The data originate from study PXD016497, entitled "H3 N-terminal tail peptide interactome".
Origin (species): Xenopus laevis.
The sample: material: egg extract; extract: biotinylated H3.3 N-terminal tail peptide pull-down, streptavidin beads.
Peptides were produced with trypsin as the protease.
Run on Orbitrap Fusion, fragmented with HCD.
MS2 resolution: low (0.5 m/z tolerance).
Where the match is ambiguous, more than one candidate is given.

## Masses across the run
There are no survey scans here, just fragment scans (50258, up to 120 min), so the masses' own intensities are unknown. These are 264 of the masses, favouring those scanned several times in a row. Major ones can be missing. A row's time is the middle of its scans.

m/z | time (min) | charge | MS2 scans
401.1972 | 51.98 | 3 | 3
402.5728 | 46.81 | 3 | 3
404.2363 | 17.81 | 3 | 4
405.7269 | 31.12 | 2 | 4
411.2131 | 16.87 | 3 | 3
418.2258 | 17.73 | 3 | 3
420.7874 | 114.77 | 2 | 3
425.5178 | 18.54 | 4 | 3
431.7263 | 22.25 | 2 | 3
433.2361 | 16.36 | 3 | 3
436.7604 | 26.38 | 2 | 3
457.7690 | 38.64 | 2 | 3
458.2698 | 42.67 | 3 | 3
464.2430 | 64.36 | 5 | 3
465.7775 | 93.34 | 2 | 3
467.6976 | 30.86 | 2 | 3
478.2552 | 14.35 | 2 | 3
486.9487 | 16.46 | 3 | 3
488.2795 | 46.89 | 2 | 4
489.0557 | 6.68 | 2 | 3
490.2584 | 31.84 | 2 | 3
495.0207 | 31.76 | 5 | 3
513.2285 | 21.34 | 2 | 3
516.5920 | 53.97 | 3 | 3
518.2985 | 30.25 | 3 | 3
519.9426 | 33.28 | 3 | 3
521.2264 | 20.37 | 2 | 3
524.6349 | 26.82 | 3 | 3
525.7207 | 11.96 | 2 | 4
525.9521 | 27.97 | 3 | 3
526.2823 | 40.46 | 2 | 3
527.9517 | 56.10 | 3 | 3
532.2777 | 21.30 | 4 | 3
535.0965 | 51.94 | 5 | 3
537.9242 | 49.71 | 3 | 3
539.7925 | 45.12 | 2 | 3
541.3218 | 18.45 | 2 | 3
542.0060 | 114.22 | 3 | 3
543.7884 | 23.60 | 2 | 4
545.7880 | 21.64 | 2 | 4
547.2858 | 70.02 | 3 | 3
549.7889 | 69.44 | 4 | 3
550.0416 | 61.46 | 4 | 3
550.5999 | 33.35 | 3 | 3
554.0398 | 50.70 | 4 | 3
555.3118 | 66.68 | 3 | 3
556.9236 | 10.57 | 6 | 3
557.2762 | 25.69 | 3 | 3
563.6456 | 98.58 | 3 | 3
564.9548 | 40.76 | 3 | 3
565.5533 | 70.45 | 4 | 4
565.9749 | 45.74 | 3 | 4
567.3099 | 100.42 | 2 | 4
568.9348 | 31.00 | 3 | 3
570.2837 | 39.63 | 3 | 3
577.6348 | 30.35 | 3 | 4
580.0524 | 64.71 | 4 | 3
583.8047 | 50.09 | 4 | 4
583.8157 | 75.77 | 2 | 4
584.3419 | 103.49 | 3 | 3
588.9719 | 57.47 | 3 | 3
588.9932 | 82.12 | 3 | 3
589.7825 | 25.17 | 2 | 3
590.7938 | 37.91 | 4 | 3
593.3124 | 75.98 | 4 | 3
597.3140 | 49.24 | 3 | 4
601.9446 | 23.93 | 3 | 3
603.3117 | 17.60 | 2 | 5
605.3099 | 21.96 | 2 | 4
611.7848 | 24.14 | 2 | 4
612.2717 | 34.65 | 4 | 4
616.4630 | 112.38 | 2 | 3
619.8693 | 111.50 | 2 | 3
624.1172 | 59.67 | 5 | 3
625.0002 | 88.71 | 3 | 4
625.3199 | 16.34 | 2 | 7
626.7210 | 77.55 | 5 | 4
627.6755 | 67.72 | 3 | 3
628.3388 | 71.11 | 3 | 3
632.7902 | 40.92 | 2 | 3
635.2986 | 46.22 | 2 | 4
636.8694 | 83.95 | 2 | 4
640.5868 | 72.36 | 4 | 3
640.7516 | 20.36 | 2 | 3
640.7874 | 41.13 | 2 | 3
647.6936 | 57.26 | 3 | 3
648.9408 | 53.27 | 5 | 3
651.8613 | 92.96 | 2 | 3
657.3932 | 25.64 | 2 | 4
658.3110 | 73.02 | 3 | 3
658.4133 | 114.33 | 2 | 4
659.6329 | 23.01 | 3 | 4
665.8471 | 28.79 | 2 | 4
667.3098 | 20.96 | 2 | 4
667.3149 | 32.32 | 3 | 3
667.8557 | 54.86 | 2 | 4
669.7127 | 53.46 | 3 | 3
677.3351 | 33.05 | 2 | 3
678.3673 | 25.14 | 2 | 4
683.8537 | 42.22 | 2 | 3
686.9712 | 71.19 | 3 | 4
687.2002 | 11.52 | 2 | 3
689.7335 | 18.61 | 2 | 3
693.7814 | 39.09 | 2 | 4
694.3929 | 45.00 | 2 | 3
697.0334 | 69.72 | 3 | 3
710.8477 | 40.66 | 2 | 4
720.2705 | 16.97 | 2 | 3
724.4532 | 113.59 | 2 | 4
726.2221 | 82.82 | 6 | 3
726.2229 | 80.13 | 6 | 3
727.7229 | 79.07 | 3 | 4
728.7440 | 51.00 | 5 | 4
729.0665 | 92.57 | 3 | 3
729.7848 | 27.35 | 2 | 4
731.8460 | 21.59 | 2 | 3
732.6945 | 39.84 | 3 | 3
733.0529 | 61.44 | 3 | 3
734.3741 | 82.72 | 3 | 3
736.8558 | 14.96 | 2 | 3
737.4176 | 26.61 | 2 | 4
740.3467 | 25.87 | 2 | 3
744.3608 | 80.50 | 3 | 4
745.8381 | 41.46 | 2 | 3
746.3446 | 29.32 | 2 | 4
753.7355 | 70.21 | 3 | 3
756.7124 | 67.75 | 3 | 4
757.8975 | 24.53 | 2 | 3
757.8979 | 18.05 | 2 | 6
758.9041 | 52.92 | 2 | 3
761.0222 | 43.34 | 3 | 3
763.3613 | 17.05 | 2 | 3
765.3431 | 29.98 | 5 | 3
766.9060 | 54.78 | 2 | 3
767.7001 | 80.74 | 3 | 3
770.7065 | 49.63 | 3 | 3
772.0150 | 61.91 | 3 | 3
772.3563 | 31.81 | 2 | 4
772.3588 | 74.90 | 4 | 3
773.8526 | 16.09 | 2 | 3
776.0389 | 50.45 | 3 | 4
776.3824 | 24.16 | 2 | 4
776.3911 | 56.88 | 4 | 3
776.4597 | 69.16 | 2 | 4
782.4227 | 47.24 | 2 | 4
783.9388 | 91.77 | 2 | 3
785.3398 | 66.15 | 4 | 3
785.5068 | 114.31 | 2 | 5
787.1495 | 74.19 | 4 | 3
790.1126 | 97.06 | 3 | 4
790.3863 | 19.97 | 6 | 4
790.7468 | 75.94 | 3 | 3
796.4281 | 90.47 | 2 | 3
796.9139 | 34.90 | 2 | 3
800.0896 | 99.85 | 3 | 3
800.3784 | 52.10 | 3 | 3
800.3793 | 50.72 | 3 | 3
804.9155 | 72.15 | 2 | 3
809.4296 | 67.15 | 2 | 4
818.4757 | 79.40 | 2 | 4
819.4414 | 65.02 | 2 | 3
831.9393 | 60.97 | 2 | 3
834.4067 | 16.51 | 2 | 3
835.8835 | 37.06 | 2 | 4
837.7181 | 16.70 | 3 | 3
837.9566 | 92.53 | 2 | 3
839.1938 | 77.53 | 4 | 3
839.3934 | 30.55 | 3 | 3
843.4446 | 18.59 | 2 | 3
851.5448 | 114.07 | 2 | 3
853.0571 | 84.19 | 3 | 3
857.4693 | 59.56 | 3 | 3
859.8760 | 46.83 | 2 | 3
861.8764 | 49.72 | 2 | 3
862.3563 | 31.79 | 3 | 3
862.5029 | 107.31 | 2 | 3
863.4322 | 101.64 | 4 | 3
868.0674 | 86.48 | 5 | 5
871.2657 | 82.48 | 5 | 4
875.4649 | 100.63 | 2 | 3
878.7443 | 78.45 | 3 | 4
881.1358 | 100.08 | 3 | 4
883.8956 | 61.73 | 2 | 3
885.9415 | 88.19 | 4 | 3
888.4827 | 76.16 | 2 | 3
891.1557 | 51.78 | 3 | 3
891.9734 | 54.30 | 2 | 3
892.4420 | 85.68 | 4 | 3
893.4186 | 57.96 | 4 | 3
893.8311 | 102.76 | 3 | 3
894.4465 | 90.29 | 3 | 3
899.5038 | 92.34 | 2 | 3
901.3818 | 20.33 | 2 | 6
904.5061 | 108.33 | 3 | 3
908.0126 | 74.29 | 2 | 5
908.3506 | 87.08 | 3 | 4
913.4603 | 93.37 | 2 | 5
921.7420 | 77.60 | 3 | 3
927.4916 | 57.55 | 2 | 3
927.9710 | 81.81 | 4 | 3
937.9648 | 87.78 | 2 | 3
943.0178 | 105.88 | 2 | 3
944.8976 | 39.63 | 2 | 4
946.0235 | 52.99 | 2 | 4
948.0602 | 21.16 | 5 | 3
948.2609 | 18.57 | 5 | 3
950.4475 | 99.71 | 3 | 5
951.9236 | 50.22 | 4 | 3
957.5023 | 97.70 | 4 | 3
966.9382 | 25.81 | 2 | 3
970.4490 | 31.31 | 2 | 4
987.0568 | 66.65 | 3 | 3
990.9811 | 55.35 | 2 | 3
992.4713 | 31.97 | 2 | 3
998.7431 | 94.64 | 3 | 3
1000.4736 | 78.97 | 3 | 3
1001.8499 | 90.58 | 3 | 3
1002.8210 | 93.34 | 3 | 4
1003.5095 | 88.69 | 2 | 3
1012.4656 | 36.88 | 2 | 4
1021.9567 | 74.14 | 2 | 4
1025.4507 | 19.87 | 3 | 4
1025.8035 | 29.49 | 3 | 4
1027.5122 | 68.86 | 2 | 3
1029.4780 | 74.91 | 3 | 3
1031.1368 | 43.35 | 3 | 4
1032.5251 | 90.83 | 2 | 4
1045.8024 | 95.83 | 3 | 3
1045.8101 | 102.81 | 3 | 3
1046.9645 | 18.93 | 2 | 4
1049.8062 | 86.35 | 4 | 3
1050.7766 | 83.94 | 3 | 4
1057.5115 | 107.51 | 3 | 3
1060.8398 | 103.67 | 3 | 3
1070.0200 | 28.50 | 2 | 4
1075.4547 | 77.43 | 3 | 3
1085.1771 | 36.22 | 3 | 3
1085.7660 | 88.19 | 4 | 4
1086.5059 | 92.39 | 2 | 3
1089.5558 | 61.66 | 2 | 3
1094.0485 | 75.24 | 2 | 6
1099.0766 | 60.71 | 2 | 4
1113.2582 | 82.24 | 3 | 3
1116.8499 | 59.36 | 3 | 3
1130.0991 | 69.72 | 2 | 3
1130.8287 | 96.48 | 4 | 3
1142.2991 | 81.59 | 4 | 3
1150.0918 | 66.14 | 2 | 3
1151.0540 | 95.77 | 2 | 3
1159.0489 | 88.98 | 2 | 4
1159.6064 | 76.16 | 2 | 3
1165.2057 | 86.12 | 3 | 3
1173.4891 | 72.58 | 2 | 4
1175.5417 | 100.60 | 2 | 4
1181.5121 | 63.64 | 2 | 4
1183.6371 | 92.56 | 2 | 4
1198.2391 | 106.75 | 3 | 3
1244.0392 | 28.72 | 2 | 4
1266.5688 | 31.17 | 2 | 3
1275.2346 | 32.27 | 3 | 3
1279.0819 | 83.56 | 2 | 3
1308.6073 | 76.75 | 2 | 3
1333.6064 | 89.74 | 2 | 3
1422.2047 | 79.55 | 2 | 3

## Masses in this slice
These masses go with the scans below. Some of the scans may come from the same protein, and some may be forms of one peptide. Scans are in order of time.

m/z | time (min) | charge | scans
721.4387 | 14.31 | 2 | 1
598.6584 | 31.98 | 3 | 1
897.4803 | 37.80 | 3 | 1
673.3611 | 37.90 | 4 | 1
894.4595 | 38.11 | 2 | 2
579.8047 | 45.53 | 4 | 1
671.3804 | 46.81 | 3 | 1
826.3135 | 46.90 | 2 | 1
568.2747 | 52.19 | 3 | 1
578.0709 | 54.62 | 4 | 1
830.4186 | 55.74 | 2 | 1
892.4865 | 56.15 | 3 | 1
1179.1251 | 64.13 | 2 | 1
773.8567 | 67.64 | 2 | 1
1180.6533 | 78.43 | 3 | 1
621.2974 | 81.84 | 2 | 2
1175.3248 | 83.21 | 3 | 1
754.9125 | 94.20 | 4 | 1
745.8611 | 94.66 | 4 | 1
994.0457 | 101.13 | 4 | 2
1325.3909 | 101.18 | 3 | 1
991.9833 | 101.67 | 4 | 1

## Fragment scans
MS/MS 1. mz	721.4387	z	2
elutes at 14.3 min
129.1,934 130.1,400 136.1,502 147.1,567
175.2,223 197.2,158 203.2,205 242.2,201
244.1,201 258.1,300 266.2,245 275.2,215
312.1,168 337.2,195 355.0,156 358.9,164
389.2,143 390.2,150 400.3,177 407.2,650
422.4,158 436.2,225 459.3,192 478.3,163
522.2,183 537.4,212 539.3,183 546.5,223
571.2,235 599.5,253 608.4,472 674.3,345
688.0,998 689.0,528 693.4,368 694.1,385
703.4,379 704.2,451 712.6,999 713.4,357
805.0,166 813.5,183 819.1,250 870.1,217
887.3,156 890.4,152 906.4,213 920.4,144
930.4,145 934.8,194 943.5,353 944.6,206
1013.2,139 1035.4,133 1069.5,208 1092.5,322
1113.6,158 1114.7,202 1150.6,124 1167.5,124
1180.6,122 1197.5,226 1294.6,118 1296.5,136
Marked peaks: 129.1 (y1-H2O) | 147.1 (y1) | 275.2 (y2) | 312.1 (b3-NH3) | 390.2 (y3) | 400.3 (b4) | 539.3 (b6-NH3) | 674.3 (y6) | 712.6 (precursor-H2O++) | 713.4 (precursor-NH3++) | 943.5 (y9) | 944.6 (y9 13C) | 1035.4 (b11-NH3) | 1113.6 (y11) | 1150.6 (b12-NH3) | 1167.5 (b12)
Rank 1: QTVAVGVIKGVDKK, probability 98%
From: Elongation factor 1-alpha, oocyte form (P17508) (or a close relative)

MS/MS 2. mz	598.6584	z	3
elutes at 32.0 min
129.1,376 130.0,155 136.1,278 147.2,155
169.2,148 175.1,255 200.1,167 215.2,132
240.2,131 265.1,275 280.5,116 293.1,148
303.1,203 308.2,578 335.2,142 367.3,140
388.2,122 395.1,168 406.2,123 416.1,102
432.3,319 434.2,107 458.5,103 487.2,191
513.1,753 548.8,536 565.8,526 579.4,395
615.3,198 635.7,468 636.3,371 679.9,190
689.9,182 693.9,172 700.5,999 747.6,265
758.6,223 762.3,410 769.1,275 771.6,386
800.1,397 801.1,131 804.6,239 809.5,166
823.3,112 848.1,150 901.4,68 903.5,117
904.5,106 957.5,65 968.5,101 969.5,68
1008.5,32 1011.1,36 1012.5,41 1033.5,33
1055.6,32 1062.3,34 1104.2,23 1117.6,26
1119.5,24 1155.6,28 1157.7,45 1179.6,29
Marked peaks: 169.2 (b2-H2O) | 175.1 (y1) | 240.2 (b3-H2O) | 308.2 (y5++) | 395.1 (b4) | 487.2 (y9++) | 513.1 (y14+++) | 565.8 (y16+++) | 579.4 (y11++) | 615.3 (y5) | 635.7 (y12++) | 700.5 (y13++) | 769.1 (y14++) | 804.6 (y15++) | 848.1 (y16++) | 1157.7 (y11) | 1179.6 (b12)
Rank 1: VSAHEILAGSVDGNLRR, probability 99%
From: WD repeat domain-containing protein 83 (wdr83, Q3KQ62)

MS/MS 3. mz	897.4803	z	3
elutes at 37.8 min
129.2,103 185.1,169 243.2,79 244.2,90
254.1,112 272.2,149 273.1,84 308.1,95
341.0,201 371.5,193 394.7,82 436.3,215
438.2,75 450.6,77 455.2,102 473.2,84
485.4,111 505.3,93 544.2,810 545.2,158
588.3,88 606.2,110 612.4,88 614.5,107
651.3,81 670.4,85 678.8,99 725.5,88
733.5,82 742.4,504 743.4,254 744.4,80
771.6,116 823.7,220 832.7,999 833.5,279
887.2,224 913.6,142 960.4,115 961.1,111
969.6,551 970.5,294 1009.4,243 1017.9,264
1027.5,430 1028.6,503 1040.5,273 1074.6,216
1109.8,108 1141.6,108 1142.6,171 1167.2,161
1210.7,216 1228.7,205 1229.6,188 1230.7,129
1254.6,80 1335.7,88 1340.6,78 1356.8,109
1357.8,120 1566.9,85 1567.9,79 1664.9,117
Marked peaks: 185.1 (b2) | 244.2 (a3) | 254.1 (b3-H2O) | 272.2 (b3) | 341.0 (b4-H2O) | 450.6 (b9++) | 455.2 (b5-H2O) | 473.2 (b5) | 485.4 (y9++) | 544.2 (b6) | 545.2 (b6 13C) | 678.8 (y13++ or y19+++) | 742.4 (y6) | 823.7 (y16-H2O++) | 832.7 (y16++) | 960.4 (y18++) | 969.6 (y9) | 970.5 (y9 13C) | 1017.9 (y19++) | 1027.5 (b10) | 1040.5 (y10) | 1074.6 (y20++) | 1109.8 (y21++) | 1141.6 (y11) | 1142.6 (b23-NH3++ or b23-H2O++) | 1228.7 (y12) | 1229.6 (y12 13C) | 1356.8 (y13) | 1566.9 (y15) | 1567.9 (y15 13C)
Rank 1: (ac)-AASSNALNKQPPIQSTAGAVPVRNEK, probability 99%
From: a variant or close relative of Mfap1-prov protein (mfap1.L, Q7ZY03)

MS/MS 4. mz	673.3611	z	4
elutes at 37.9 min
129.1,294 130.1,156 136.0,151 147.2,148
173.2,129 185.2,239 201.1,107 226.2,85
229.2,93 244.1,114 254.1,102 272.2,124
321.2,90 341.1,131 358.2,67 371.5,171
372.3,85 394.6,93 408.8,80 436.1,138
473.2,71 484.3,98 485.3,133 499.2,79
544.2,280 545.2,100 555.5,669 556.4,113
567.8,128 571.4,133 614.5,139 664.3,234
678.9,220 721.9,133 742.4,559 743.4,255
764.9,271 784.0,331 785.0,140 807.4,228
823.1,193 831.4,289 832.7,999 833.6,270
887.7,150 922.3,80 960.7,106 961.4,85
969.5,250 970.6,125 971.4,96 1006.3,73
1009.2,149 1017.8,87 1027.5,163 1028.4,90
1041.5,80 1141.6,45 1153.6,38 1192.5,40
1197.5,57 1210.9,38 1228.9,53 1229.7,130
Same neutral mass as scan 3, in a different charge state and at about the same time. The peaks in common include that scan's b10, y6, y9, y9++, y11, y16++, y18++ and y19++.
Marked peaks: 129.1 (y1-H2O) | 147.2 (y1) | 185.2 (b2) | 244.1 (a3) | 254.1 (b3-H2O) | 272.2 (b3) | 341.1 (b4-H2O) | 473.2 (b5) | 485.3 (y9++) | 544.2 (b6) | 545.2 (b6 13C) | 555.5 (y16+++) | 571.4 (y11++) | 678.9 (y13++ or y19+++) | 742.4 (y6) | 743.4 (y6 13C) | 784.0 (y15++) | 807.4 (y23+++) | 832.7 (y16++) | 960.7 (y18++) | 969.5 (y9) | 970.6 (y9 13C) | 1017.8 (y19++) | 1027.5 (b10) | 1028.4 (b10 13C) | 1141.6 (y11)
Rank 1: (ac)-AASSNALNKQPPIQSTAGAVPVRNEK, probability 99%
From: a variant or close relative of Mfap1-prov protein (mfap1.L, Q7ZY03)

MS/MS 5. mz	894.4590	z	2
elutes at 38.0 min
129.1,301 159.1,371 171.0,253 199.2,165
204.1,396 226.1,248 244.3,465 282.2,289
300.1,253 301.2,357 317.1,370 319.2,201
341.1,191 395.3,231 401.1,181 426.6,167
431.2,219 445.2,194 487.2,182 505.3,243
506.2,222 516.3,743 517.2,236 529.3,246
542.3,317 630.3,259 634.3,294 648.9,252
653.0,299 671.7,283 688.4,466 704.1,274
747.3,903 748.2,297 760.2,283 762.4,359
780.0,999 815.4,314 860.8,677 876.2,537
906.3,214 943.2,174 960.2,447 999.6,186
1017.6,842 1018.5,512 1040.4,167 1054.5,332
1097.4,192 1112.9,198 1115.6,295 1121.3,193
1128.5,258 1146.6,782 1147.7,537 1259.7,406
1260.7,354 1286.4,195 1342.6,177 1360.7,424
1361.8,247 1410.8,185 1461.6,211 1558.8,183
Marked peaks: 129.1 (y1-H2O) | 159.1 (b2) | 204.1 (y2) | 317.1 (y3) | 445.2 (y4) | 516.3 (y5) | 517.2 (y5 13C) | 529.3 (b6) | 630.3 (y13++) | 780.0 (y16++) | 815.4 (y17++) | 999.6 (y11-H2O) | 1017.6 (y11) | 1018.5 (y11 13C) | 1146.6 (y12) | 1147.7 (y12 13C) | 1259.7 (y13) | 1260.7 (y13 13C) | 1342.6 (y14-H2O) | 1360.7 (y14) | 1361.8 (y14 13C) | 1461.6 (y15) | 1558.8 (y16)
Rank 1: SAAPTTLEGSNSGVAQLGK, probability 99%
From: Signal recognition particle receptor subunit beta (XELAEV_18027940mg, A0A974CX81)

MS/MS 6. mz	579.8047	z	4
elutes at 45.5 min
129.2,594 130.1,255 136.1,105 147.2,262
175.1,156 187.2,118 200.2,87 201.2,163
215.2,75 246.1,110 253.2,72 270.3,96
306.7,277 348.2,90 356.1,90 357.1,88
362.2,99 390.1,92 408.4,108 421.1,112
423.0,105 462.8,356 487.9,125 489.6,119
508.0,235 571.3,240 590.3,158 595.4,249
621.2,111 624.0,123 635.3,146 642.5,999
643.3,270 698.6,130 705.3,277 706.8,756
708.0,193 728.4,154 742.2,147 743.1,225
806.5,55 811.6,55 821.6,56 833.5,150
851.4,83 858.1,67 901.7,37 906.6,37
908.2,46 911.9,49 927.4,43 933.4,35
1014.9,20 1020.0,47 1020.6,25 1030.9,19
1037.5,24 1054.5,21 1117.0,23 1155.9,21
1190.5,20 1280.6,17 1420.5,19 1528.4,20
Marked peaks: 129.2 (y1-H2O) | 147.2 (y1) | 246.1 (y2) | 306.7 (b5++) | 462.8 (b8++) | 590.3 (y6) | 595.4 (b16+++ or b5-NH3) | 642.5 (b11++) | 705.3 (y7) | 706.8 (b12++) | 742.2 (b13++) | 806.5 (b14++) | 833.5 (y8) | 906.6 (b8-H2O) | 1020.6 (b9-NH3)
Rank 1: SRRPDAIQIMDEAKDGISSVK, probability 99%
From: WD repeat domain-containing protein 83 (wdr83, Q3KQ62)

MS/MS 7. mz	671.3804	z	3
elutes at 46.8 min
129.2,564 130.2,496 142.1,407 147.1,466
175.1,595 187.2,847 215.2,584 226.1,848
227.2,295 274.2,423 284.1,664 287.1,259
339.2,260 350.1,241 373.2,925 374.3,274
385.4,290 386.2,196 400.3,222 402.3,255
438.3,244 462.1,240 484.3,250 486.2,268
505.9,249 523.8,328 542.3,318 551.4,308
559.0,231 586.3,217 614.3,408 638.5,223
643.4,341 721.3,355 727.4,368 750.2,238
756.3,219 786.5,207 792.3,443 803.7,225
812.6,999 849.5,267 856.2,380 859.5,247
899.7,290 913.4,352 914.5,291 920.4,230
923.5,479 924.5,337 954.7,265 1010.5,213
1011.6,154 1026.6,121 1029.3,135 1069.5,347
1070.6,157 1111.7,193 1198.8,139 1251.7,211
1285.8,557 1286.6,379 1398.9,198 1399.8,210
Marked peaks: 129.2 (y1-H2O) | 147.1 (y1) | 187.2 (a2) | 215.2 (b2) | 274.2 (a3) | 284.1 (b3-H2O) | 373.2 (y3) | 374.3 (y3 13C) | 400.3 (y11+++) | 486.2 (y4 or b5) | 505.9 (y9++) | 542.3 (y15+++) | 586.3 (a6) | 614.3 (y5 or b6) | 643.4 (y12++ or b13++) | 727.4 (y6 or b7) | 803.7 (y15-H2O++) | 812.6 (y15++) | 856.2 (y16++) | 899.7 (y17++) | 923.5 (y8) | 924.5 (y8 13C) | 1010.5 (y9) | 1011.6 (y9 13C) | 1111.7 (y10) | 1198.8 (y11) | 1285.8 (y12 or b13) | 1398.9 (y13) | 1399.8 (y13 13C)
Rank 1: LTSSPQISSTSPVIKIPEK, probability 99%
From: Ubinuclein-2 (ubn2.L, A0A974D4G4)

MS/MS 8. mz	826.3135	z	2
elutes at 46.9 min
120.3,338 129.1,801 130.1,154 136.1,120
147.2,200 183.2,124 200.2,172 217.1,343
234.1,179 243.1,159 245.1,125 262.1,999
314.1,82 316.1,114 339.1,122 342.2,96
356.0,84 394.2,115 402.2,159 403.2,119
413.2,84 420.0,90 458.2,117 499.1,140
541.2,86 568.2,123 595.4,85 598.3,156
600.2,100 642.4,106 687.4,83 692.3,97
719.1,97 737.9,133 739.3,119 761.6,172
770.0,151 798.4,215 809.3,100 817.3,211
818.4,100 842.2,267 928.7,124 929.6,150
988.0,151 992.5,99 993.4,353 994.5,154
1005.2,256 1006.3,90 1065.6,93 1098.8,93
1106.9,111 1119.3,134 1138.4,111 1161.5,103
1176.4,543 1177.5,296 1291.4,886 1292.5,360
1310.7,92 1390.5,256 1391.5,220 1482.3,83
Marked peaks: 129.1 (y1-H2O) | 136.1 (immonium Y) | 147.2 (y1) | 234.1 (a2) | 245.1 (b2-NH3) | 262.1 (b2) | 314.1 (y3-NH3) | 458.2 (b4-H2O) | 739.3 (y7) | 817.3 (precursor-H2O++) | 842.2 (y8) | 1005.2 (y9) | 1006.3 (y9 13C) | 1119.3 (y10) | 1161.5 (b10) | 1176.4 (y11) | 1177.5 (y11 13C) | 1291.4 (y12) | 1292.5 (y12 13C) | 1390.5 (y13 or b13-H2O)
Rank 1: FNVDGNYCM(ox)TCGSD(-h2o)K, probability 90%
From: WD repeat domain-containing protein 83 (wdr83, Q3KQ62)

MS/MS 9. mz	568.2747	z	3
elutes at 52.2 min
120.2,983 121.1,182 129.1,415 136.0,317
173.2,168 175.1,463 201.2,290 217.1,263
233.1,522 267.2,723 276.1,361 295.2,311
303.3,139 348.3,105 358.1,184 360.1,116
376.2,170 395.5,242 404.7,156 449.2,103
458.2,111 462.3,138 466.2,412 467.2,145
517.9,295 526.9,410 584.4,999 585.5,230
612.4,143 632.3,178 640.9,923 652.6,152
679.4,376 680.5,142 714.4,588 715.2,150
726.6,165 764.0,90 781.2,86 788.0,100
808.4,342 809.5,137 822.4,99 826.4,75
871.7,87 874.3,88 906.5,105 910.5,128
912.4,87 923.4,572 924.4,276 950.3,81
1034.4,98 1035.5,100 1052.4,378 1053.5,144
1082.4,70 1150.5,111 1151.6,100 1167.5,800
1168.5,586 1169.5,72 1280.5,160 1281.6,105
Marked peaks: 120.2 (immonium F) | 129.1 (b2) | 136.0 (immonium Y) | 175.1 (y1) | 276.1 (b3) | 303.3 (y2) | 404.7 (y6++) | 449.2 (y3-NH3) | 462.3 (y7++) | 466.2 (y3) | 467.2 (y3 13C) | 517.9 (y8-H2O++) | 526.9 (y8++) | 584.4 (y9++) | 640.9 (y10++) | 679.4 (y5) | 680.5 (y5 13C) | 714.4 (y11++) | 788.0 (y12++) | 808.4 (y6) | 809.5 (y6 13C) | 923.4 (y7) | 924.4 (y7 13C) | 1034.4 (y8-H2O) | 1052.4 (y8) | 1053.5 (y8 13C) | 1167.5 (y9) | 1168.5 (y9 13C) | 1280.5 (y10) | 1281.6 (y10 13C)
Rank 1: GAFFLDEDENVYKR, probability 99%
From: Mfap1-prov protein (mfap1.L, Q7ZY03)

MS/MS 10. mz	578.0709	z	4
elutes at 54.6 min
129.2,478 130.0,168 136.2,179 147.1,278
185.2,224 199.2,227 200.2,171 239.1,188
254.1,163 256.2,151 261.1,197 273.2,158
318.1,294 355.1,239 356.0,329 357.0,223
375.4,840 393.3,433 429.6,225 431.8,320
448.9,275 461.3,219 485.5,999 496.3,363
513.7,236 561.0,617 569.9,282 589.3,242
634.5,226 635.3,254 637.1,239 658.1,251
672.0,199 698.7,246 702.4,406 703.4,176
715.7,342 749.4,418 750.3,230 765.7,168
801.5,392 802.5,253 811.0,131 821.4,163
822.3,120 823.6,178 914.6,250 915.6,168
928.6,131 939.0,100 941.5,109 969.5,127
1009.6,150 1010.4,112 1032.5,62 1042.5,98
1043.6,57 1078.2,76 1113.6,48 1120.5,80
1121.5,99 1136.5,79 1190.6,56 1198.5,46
Marked peaks: 147.1 (y1) | 256.2 (b2) | 261.1 (y3) | 375.4 (b6++) | 393.3 (b3) | 431.8 (b7++) | 461.3 (y5) | 496.3 (b8++) | 561.0 (b9++) | 589.3 (y6) | 634.5 (b10++) | 635.3 (b5) | 702.4 (y7) | 703.4 (y7 13C) | 749.4 (b6) | 750.3 (b6 13C) | 801.5 (y8) | 802.5 (y8 13C) | 914.6 (y9) | 915.6 (y9 13C) | 1042.5 (y10) | 1043.6 (y10 13C) | 1120.5 (b9)
Rank 1: VRHIENLEEFQLVLKEAGGK, probability 99%
From: MGC80314 protein (XB5909790.S, Q6GQ64)

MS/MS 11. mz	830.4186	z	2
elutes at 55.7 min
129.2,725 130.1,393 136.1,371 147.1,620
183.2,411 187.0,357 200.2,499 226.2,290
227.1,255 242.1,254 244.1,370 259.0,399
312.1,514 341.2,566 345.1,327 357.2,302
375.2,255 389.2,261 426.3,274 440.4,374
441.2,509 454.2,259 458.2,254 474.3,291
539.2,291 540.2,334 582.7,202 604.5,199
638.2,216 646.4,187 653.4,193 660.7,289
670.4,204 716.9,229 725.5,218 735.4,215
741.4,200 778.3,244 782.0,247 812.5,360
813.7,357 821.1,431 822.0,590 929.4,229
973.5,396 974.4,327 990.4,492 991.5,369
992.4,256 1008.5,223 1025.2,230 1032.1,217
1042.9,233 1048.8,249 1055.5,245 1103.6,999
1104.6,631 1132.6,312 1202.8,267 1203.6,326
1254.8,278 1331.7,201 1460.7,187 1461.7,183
Marked peaks: 129.2 (y1-H2O) | 147.1 (y1) | 183.2 (b2-NH3) | 200.2 (b2) | 312.1 (b3-NH3) | 345.1 (y3) | 441.2 (b4-NH3) | 458.2 (b4) | 474.3 (y4) | 539.2 (b5-H2O) | 540.2 (b5-NH3) | 653.4 (b6-NH3) | 670.4 (b6) | 821.1 (precursor-H2O++) | 990.4 (y8) | 991.5 (y8 13C) | 1055.5 (b9) | 1103.6 (y9) | 1104.6 (y9 13C) | 1202.8 (y10) | 1331.7 (y11) | 1460.7 (y12) | 1461.7 (y12 13C)
Rank 1: QAEEVLQQEMEVVK, probability 99%
From: Cell division cycle 5-like protein (cdc5l.L, A1A5J6)

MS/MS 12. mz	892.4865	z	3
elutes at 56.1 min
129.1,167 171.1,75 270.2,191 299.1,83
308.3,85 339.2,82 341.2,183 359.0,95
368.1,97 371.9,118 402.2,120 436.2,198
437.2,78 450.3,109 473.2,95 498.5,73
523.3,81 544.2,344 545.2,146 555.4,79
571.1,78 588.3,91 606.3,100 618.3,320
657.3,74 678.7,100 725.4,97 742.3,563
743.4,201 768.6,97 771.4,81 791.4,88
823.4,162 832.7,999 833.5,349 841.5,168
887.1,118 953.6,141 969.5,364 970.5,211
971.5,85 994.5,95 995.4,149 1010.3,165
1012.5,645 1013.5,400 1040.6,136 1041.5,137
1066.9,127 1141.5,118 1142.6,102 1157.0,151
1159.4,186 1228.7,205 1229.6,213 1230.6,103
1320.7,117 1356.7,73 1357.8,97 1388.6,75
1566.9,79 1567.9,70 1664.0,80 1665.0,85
Marked peaks: 129.1 (y1-H2O) | 270.2 (b3-H2O) | 341.2 (b4-H2O) | 359.0 (b4) | 371.9 (y6++) | 450.3 (b9++) | 473.2 (b5) | 523.3 (y15+++) | 544.2 (b6) | 545.2 (b6 13C) | 657.3 (b7) | 678.7 (y13++) | 725.4 (y6-NH3) | 742.3 (y6) | 771.4 (b8) | 823.4 (y7-H2O or y16-H2O++) | 832.7 (y16++) | 841.5 (y7) | 969.5 (y9) | 970.5 (y9 13C) | 994.5 (b10-H2O) | 995.4 (b10-NH3) | 1010.3 (y19++) | 1012.5 (b10) | 1013.5 (b10 13C) | 1040.6 (y10) | 1066.9 (y20++) | 1141.5 (y11) | 1142.6 (y11 13C) | 1159.4 (y22++) | 1228.7 (y12) | 1229.6 (y24-NH3++ or y24-H2O++) | 1356.7 (y13) | 1566.9 (y15) | 1567.9 (y15 13C) | 1664.0 (y16) | 1665.0 (y16 13C)
Rank 1: (ac)-ASSANALNKLPPIQSTAGAVPVRNEK, probability 99%
From: Mfap1-prov protein (mfap1.L, Q7ZY03)

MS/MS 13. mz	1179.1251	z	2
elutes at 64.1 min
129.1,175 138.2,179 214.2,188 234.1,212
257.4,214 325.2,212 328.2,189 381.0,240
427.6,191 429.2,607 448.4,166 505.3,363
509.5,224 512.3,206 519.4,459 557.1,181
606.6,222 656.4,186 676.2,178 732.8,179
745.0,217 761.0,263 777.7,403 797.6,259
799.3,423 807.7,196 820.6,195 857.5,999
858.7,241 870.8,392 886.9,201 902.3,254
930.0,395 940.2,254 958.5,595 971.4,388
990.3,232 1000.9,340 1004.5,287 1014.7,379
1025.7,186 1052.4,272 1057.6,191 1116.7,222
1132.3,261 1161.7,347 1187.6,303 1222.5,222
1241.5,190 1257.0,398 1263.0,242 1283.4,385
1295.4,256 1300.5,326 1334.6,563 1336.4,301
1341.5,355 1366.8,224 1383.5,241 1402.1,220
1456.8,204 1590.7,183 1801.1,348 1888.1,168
Marked peaks: 129.1 (y1-H2O) | 214.2 (b2) | 234.1 (y2) | 325.2 (b3-NH3) | 448.4 (y4) | 519.4 (y5) | 557.1 (b5) | 857.5 (y8) | 858.7 (y8 13C) | 958.5 (y9) | 1057.6 (y10) | 1300.5 (b11) | 1334.6 (y12) | 1590.7 (y14) | 1801.1 (y16) | 1888.1 (y17)
Rank 1: VNQQSPIQQNYVTPLQATISK, probability 99%
From: Ubinuclein-2 (ubn2.L, A0A974D4G4)

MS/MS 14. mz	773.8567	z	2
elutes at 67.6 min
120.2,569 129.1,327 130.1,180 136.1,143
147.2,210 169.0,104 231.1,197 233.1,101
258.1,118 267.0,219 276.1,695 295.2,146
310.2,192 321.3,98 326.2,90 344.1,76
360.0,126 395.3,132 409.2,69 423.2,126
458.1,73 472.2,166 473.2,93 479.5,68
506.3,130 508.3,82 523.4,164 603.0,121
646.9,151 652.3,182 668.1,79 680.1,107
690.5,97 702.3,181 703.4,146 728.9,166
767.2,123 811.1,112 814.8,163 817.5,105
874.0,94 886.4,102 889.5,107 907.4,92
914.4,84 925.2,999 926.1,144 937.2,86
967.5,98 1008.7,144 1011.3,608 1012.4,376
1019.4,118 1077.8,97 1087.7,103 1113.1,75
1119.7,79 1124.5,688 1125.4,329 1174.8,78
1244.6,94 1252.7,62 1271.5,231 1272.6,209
Compared with scan 9, the neutral mass is about 156.10 Da lighter. Recurring here: scan 9's b2 and b3. Shifted by that mass: that scan's y2 to 147.2 (y1 here), y3 to 310.2 (y2 here), y5 to 523.4 (y4 here), y6 to 652.3 (y5 here), y7 to 767.2 (y6 here).
Marked peaks: 120.2 (immonium F) | 129.1 (b2) | 136.1 (immonium Y) | 147.2 (y1) | 258.1 (b3-H2O) | 276.1 (b3) | 310.2 (y2) | 395.3 (a4) | 409.2 (y3) | 423.2 (b4) | 506.3 (y4-NH3 or y8++) | 508.3 (a5) | 523.4 (y4) | 652.3 (y5) | 767.2 (y6) | 1011.3 (y8) | 1012.4 (y8 13C) | 1124.5 (y9) | 1125.4 (y9 13C) | 1271.5 (y10) | 1272.6 (y10 13C)
Rank 1: GAFFLDEDENVYK, probability 99%
From: Mfap1-prov protein (mfap1.L, Q7ZY03)

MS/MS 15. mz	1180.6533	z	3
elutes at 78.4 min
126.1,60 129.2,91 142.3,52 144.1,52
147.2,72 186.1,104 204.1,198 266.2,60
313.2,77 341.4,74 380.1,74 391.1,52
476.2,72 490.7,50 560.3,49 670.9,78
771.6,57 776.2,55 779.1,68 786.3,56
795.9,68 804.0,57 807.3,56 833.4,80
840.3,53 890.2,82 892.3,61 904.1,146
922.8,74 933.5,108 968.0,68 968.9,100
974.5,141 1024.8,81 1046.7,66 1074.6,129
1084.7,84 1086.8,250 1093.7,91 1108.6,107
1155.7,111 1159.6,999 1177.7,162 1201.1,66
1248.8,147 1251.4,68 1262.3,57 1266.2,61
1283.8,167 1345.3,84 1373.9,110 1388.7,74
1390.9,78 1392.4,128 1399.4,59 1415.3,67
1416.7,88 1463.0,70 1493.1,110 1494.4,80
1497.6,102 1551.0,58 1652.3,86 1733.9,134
Marked peaks: 147.2 (y1) | 313.2 (a4) | 341.4 (b4) | 380.1 (b5-H2O) | 476.2 (y4) | 560.3 (y5-NH3) | 833.4 (b10-H2O) | 904.1 (y17++) | 968.0 (y18++) | 974.5 (y9) | 1024.8 (y19++) | 1093.7 (y21-H2O++) | 1283.8 (b26++) | 1345.3 (y25++) | 1373.9 (y26++) | 1392.4 (y13) | 1463.0 (y28-H2O++) | 1733.9 (b18)
Rank 1: IGGIGTVPVGRVETGVLKPGM(ox)IVTFAPSNVTTEVK, probability 20%; alternatively IGGIGTVPVGRVETGVLKP(ox)GMIVTFAPSNVTTEVK, probability 15%
These differ only in where the modification sits.
From: Elongation factor 1-alpha, oocyte form (P17508) (or a close relative), if the peptide is right

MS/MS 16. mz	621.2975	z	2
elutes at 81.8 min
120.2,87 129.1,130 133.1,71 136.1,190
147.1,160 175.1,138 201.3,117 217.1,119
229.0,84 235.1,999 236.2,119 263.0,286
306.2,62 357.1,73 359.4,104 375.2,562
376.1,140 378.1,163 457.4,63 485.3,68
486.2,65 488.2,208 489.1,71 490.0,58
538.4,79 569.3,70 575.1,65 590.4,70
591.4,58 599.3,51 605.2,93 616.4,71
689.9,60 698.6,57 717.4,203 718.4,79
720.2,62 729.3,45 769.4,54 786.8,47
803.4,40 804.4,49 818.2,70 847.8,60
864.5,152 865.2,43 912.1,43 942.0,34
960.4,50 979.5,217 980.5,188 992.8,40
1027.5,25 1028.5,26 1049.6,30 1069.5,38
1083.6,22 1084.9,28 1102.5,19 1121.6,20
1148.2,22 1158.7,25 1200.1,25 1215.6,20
Marked peaks: 120.2 (immonium F) | 129.1 (y1-H2O) | 147.1 (y1) | 235.1 (a2) | 263.0 (b2) | 357.1 (y3-H2O) | 359.4 (y6++) | 375.2 (y3) | 376.1 (y3 13C) | 378.1 (b3) | 488.2 (y4) | 489.1 (y4 13C) | 599.3 (y5-NH3) | 616.4 (y5) | 717.4 (y6) | 718.4 (y6 13C) | 864.5 (y7) | 979.5 (y8)
Rank 1: DFDFTQLPMK, probability 99%
From: Signal recognition particle receptor subunit beta (XELAEV_18027940mg, A0A974CX81)

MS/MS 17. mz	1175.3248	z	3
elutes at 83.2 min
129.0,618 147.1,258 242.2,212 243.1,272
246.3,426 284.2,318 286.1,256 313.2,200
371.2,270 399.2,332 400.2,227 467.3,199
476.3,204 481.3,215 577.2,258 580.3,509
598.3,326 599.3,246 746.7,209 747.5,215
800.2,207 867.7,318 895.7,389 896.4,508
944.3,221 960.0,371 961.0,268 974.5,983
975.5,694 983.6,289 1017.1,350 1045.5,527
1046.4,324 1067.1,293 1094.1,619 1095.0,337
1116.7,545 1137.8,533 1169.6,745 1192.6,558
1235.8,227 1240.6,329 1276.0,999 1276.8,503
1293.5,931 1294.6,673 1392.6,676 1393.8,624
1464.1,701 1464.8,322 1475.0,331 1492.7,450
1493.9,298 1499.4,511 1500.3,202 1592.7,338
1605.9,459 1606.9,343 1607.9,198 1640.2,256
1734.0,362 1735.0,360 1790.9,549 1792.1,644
Marked peaks: 129.0 (y1-H2O) | 147.1 (y1) | 246.3 (y2) | 313.2 (a4) | 476.3 (y4) | 481.3 (b6-H2O) | 577.2 (y5) | 598.3 (b7) | 867.7 (b18++) | 896.4 (y17++) | 960.0 (y18++) | 974.5 (y9) | 975.5 (y9 13C) | 1045.5 (y10) | 1046.4 (y10 13C) | 1067.1 (b22++) | 1137.8 (y34+++) | 1169.6 (precursor-H2O+++) | 1192.6 (y11) | 1235.8 (b13) | 1240.6 (b25++) | 1276.0 (b26++) | 1293.5 (y12) | 1294.6 (y12 13C) | 1392.6 (y13) | 1464.1 (y28++) | 1492.7 (b16) | 1493.9 (b16 13C) | 1592.7 (y31++) | 1605.9 (b17) | 1606.9 (b17 13C) | 1640.2 (b33++ or y32-H2O++) | 1734.0 (b18) | 1735.0 (b18 13C) | 1790.9 (y17) | 1792.1 (y17 13C)
Rank 1: IGGIGTVPVGRVETGVLKPGMIVTFAPSNVTTEVK, probability 99%
From: Elongation factor 1-alpha, oocyte form (P17508) (or a close relative)

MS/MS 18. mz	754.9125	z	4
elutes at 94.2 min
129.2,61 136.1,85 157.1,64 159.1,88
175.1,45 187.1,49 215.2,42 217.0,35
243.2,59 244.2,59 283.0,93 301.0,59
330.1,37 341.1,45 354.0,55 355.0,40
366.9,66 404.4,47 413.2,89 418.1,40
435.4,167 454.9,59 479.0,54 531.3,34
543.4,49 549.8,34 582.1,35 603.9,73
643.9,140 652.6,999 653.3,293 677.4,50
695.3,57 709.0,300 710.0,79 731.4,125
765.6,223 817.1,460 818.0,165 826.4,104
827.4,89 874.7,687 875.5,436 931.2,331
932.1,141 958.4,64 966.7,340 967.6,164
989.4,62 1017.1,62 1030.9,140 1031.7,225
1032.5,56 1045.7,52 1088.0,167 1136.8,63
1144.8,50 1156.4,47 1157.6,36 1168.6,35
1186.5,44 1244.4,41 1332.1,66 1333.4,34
Marked peaks: 157.1 (y1-H2O) | 159.1 (a2) | 175.1 (y1) | 187.1 (b2) | 283.0 (b3-H2O) | 301.0 (b3) | 413.2 (y7++) | 603.9 (y10++) | 652.6 (y11++) | 709.0 (y12++) | 765.6 (y13++) | 817.1 (y14++) | 826.4 (b9-NH3) | 874.7 (y15++) | 931.2 (y16++) | 966.7 (y17++) | 1030.9 (y18++)
Rank 1: EGNASGITLLEALDCIIPPQRPTNKPLR, probability 99%
From: Elongation factor 1-alpha, oocyte form (P17508)

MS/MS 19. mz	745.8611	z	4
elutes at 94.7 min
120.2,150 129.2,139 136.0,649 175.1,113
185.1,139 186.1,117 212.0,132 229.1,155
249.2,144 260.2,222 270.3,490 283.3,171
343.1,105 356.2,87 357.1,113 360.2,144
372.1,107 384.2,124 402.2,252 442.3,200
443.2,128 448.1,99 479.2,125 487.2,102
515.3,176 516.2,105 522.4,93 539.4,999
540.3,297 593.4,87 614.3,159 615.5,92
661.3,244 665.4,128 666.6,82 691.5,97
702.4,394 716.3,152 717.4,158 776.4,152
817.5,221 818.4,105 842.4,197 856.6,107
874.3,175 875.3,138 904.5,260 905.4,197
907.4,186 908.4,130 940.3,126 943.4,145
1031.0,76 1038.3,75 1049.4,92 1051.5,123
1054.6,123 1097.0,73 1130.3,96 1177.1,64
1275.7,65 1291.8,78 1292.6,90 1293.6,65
Marked peaks: 120.2 (immonium F) | 136.0 (immonium Y) | 175.1 (y1) | 260.2 (b3) | 270.3 (y5++) | 384.2 (b5-H2O) | 402.2 (b5) | 442.3 (y4) | 515.3 (b6) | 539.4 (y5) | 540.3 (y5 13C) | 614.3 (b7) | 702.4 (y6) | 817.5 (y7) | 818.4 (y7 13C) | 856.6 (y15++) | 874.3 (b9) | 904.5 (y8) | 1051.5 (y9)
Rank 1: SGDAAIVEMIPGKPMCVETFSDYPPLGR, probability 99%
From: Elongation factor 1-alpha, oocyte form (P17508)

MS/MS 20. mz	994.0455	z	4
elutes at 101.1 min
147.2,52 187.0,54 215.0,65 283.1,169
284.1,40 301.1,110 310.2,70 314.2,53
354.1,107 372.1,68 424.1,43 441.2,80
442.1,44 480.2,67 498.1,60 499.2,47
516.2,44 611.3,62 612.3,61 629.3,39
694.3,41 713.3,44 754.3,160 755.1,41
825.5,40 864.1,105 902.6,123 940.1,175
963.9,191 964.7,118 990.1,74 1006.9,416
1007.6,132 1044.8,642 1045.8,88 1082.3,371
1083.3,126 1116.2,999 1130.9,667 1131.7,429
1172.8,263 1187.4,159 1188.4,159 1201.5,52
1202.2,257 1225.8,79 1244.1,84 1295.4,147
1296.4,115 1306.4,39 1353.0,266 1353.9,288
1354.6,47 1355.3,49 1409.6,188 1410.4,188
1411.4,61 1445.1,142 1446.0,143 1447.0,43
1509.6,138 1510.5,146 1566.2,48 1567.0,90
Relative to scan 18, the neutral mass is about 956.53 Da heavier. The peaks in common include scan 18's b2 and b3. Moved by the same mass, divided by the ion's charge: that scan's y10++ to 1082.3 (y18++ here), y11++ to 1130.9 (y19++ here), y12++ to 1187.4 (y20++ here), y14++ to 1295.4 (y22++ here), y15++ to 1353.0 (y23++ here).
Marked peaks: 147.2 (y1) | 187.0 (b2) | 283.1 (b3-H2O) | 301.1 (b3) | 310.2 (y2) | 354.1 (b4-H2O) | 372.1 (b4) | 441.2 (b5-H2O) | 498.1 (b6-H2O) | 516.2 (b6) | 611.3 (b7-H2O) | 629.3 (b7) | 713.3 (b8-NH3) | 754.3 (y19+++) | 825.5 (b9-H2O) | 864.1 (y22+++) | 902.6 (y23+++) | 940.1 (y24+++) | 963.9 (y25+++) | 1006.9 (y26+++) | 1082.3 (y18++) | 1130.9 (y19++) | 1187.4 (y20++) | 1201.5 (y32+++) | 1295.4 (y22++) | 1353.0 (y23++) | 1409.6 (y24++) | 1445.1 (y25++) | 1509.6 (y26++) | 1566.2 (y27++) | 1567.0 (y13-NH3)
Rank 1: EGNASGITLLEALDCIIPPQRPTNKPLRLPLQDVYK, probability 99%
From: Elongation factor 1-alpha, oocyte form (P17508)

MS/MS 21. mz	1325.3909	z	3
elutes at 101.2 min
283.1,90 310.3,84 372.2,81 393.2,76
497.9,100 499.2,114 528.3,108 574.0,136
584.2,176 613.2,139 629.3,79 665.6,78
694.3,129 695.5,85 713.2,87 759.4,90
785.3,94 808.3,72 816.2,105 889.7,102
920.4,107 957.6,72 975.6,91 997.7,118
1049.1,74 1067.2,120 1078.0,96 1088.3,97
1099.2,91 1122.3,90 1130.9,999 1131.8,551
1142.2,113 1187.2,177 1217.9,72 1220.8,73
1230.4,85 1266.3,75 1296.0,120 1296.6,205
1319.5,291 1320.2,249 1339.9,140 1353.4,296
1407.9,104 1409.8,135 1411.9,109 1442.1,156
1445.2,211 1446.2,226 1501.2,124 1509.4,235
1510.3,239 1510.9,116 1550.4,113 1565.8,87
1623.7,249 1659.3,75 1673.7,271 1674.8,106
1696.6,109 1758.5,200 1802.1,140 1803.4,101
Marked peaks: 283.1 (b3-H2O) | 310.3 (y2) | 372.2 (b4) | 499.2 (b6-NH3) | 629.3 (b7) | 957.6 (y8-H2O) | 975.6 (y8) | 1122.3 (y19-H2O++) | 1130.9 (y19++) | 1296.0 (y22++) | 1319.5 (precursor-H2O+++) | 1353.4 (y23++) | 1409.8 (y24++) | 1445.2 (y25++) | 1510.3 (y26++) | 1673.7 (y29++) | 1758.5 (y31++) | 1802.1 (y32++)
Rank 1: EGNASGITLLEALDCIIPPQRPTN(deam)KPLRLPLQDVYK, probability 30%; alternatively EGNASGITLLEALDCIIPPQ(deam)RPTNKPLRLPLQDVYK, probability 25%; alternatively EGNASGITLLEALDCIIPPQRPTNKPLRLPLQDVYK picked at isotope +1, probability 10%; alternatively EGNASGITLLEALDCIIPPQRPTNKPLRLPLQ(deam)DVYK, probability 5%
From: Elongation factor 1-alpha, oocyte form (P17508), if the peptide is right

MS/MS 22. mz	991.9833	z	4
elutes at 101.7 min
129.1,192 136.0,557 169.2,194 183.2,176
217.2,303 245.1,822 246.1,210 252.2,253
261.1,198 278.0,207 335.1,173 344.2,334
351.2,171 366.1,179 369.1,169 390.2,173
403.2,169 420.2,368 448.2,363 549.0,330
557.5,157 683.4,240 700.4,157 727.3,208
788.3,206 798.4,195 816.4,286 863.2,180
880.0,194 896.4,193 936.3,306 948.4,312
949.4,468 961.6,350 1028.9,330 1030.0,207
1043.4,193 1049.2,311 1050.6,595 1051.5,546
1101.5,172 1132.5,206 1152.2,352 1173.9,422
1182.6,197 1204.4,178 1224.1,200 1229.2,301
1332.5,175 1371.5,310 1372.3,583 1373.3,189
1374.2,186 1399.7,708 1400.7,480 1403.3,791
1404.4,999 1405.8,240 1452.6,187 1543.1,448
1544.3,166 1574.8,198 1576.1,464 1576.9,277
Marked peaks: 129.1 (y1-H2O) | 136.0 (immonium Y) | 390.2 (y3) | 448.2 (b4) | 700.4 (b7-NH3) | 798.4 (b8-H2O) | 816.4 (b8) | 896.4 (b9-NH3) | 948.4 (y7) | 1043.4 (b10-NH3) | 1050.6 (y27+++) | 1403.3 (y24++) | 1452.6 (y12) | 1574.8 (y27++)
Rank 1: IGYNPATVPFVPISGWHGDNM(ox)LEASTNMPWFKGWK picked at isotope +1, probability 35%; alternatively IGYNPATVPFVPISGWHGDNMLEASTNM(ox)PWFKGWK picked at isotope +1, probability 10%; alternatively IGYNPATVPFVPISGW(ox)HGDNMLEASTNMPWFKGWK picked at isotope +1, probability 10%
These differ only in where the modification sits.
From: Elongation factor 1-alpha, oocyte form (P17508) (or a close relative), if the peptide is right

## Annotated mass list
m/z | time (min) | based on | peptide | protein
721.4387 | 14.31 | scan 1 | QTVAVGVIKGVDKK | Elongation factor 1-alpha, oocyte form (P17508) (or a close relative)
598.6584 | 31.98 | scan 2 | VSAHEILAGSVDGNLRR | wdr83
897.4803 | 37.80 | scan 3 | (ac)-AASSNALNKQPPIQSTAGAVPVRNEK | a variant or close relative of mfap1.L
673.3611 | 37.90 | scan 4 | (ac)-AASSNALNKQPPIQSTAGAVPVRNEK | a variant or close relative of mfap1.L
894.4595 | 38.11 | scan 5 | SAAPTTLEGSNSGVAQLGK | Signal recognition particle receptor subunit beta (A0A974CX81)
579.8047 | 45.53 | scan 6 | SRRPDAIQIMDEAKDGISSVK | wdr83
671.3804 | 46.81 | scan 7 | LTSSPQISSTSPVIKIPEK | ubn2.L
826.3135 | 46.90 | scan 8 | FNVDGNYCM(ox)TCGSD(-h2o)K | wdr83
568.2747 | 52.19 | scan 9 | GAFFLDEDENVYKR | mfap1.L
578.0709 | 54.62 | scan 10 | VRHIENLEEFQLVLKEAGGK | MGC80314 protein (Q6GQ64)
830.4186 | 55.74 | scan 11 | QAEEVLQQEMEVVK | cdc5l.L
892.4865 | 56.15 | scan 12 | (ac)-ASSANALNKLPPIQSTAGAVPVRNEK | mfap1.L
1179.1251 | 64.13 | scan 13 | VNQQSPIQQNYVTPLQATISK | ubn2.L
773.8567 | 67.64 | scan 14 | GAFFLDEDENVYK | mfap1.L
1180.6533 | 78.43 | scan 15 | IGGIGTVPVGRVETGVLKPGM(ox)IVTFAPSNVTTEVK (only a guess) | Elongation factor 1-alpha, oocyte form (P17508) (or a close relative), if the peptide is right
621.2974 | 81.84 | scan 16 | DFDFTQLPMK | Signal recognition particle receptor subunit beta (A0A974CX81)
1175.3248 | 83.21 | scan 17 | IGGIGTVPVGRVETGVLKPGMIVTFAPSNVTTEVK | Elongation factor 1-alpha, oocyte form (P17508) (or a close relative)
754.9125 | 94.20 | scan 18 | EGNASGITLLEALDCIIPPQRPTNKPLR | Elongation factor 1-alpha, oocyte form (P17508)
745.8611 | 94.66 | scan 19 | SGDAAIVEMIPGKPMCVETFSDYPPLGR | Elongation factor 1-alpha, oocyte form (P17508)
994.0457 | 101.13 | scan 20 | EGNASGITLLEALDCIIPPQRPTNKPLRLPLQDVYK | Elongation factor 1-alpha, oocyte form (P17508)
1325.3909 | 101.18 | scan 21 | EGNASGITLLEALDCIIPPQRPTN(deam)KPLRLPLQDVYK (only a guess) | Elongation factor 1-alpha, oocyte form (P17508), if the peptide is right
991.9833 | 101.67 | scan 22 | IGYNPATVPFVPISGWHGDNM(ox)LEASTNMPWFKGWK picked at isotope +1 (only a guess) | Elongation factor 1-alpha, oocyte form (P17508) (or a close relative), if the peptide is right

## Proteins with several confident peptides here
- Scans 1, 17, 18, 19 and 20: 5 peptides of Elongation factor 1-alpha, oocyte form (P17508). These scans cover residues 220-290, 396-423 and 431-444 of its 461 residues. 2 of the peptides could also come from a close relative. Scans 15, 21 and 22 may belong here too.
- Scans 2, 6 and 8: 3 peptides of WD repeat domain-containing protein 83 (wdr83, Q3KQ62). These scans cover residues 33-47 and 140-177 of its 314 residues.
- Scans 3, 4, 9, 12 and 14: 4 peptides of Mfap1-prov protein (mfap1.L, Q7ZY03) or of its close relatives.
- Scans 5 and 16: 2 peptides of Signal recognition particle receptor subunit beta (XELAEV_18027940mg, A0A974CX81). These scans cover residues 981-999 and 1003-1012 of its 1043 residues.
- Scans 7 and 13: 2 peptides of Ubinuclein-2 (ubn2.L, A0A974D4G4). These scans cover residues 914-934 and 943-961 of its 1386 residues.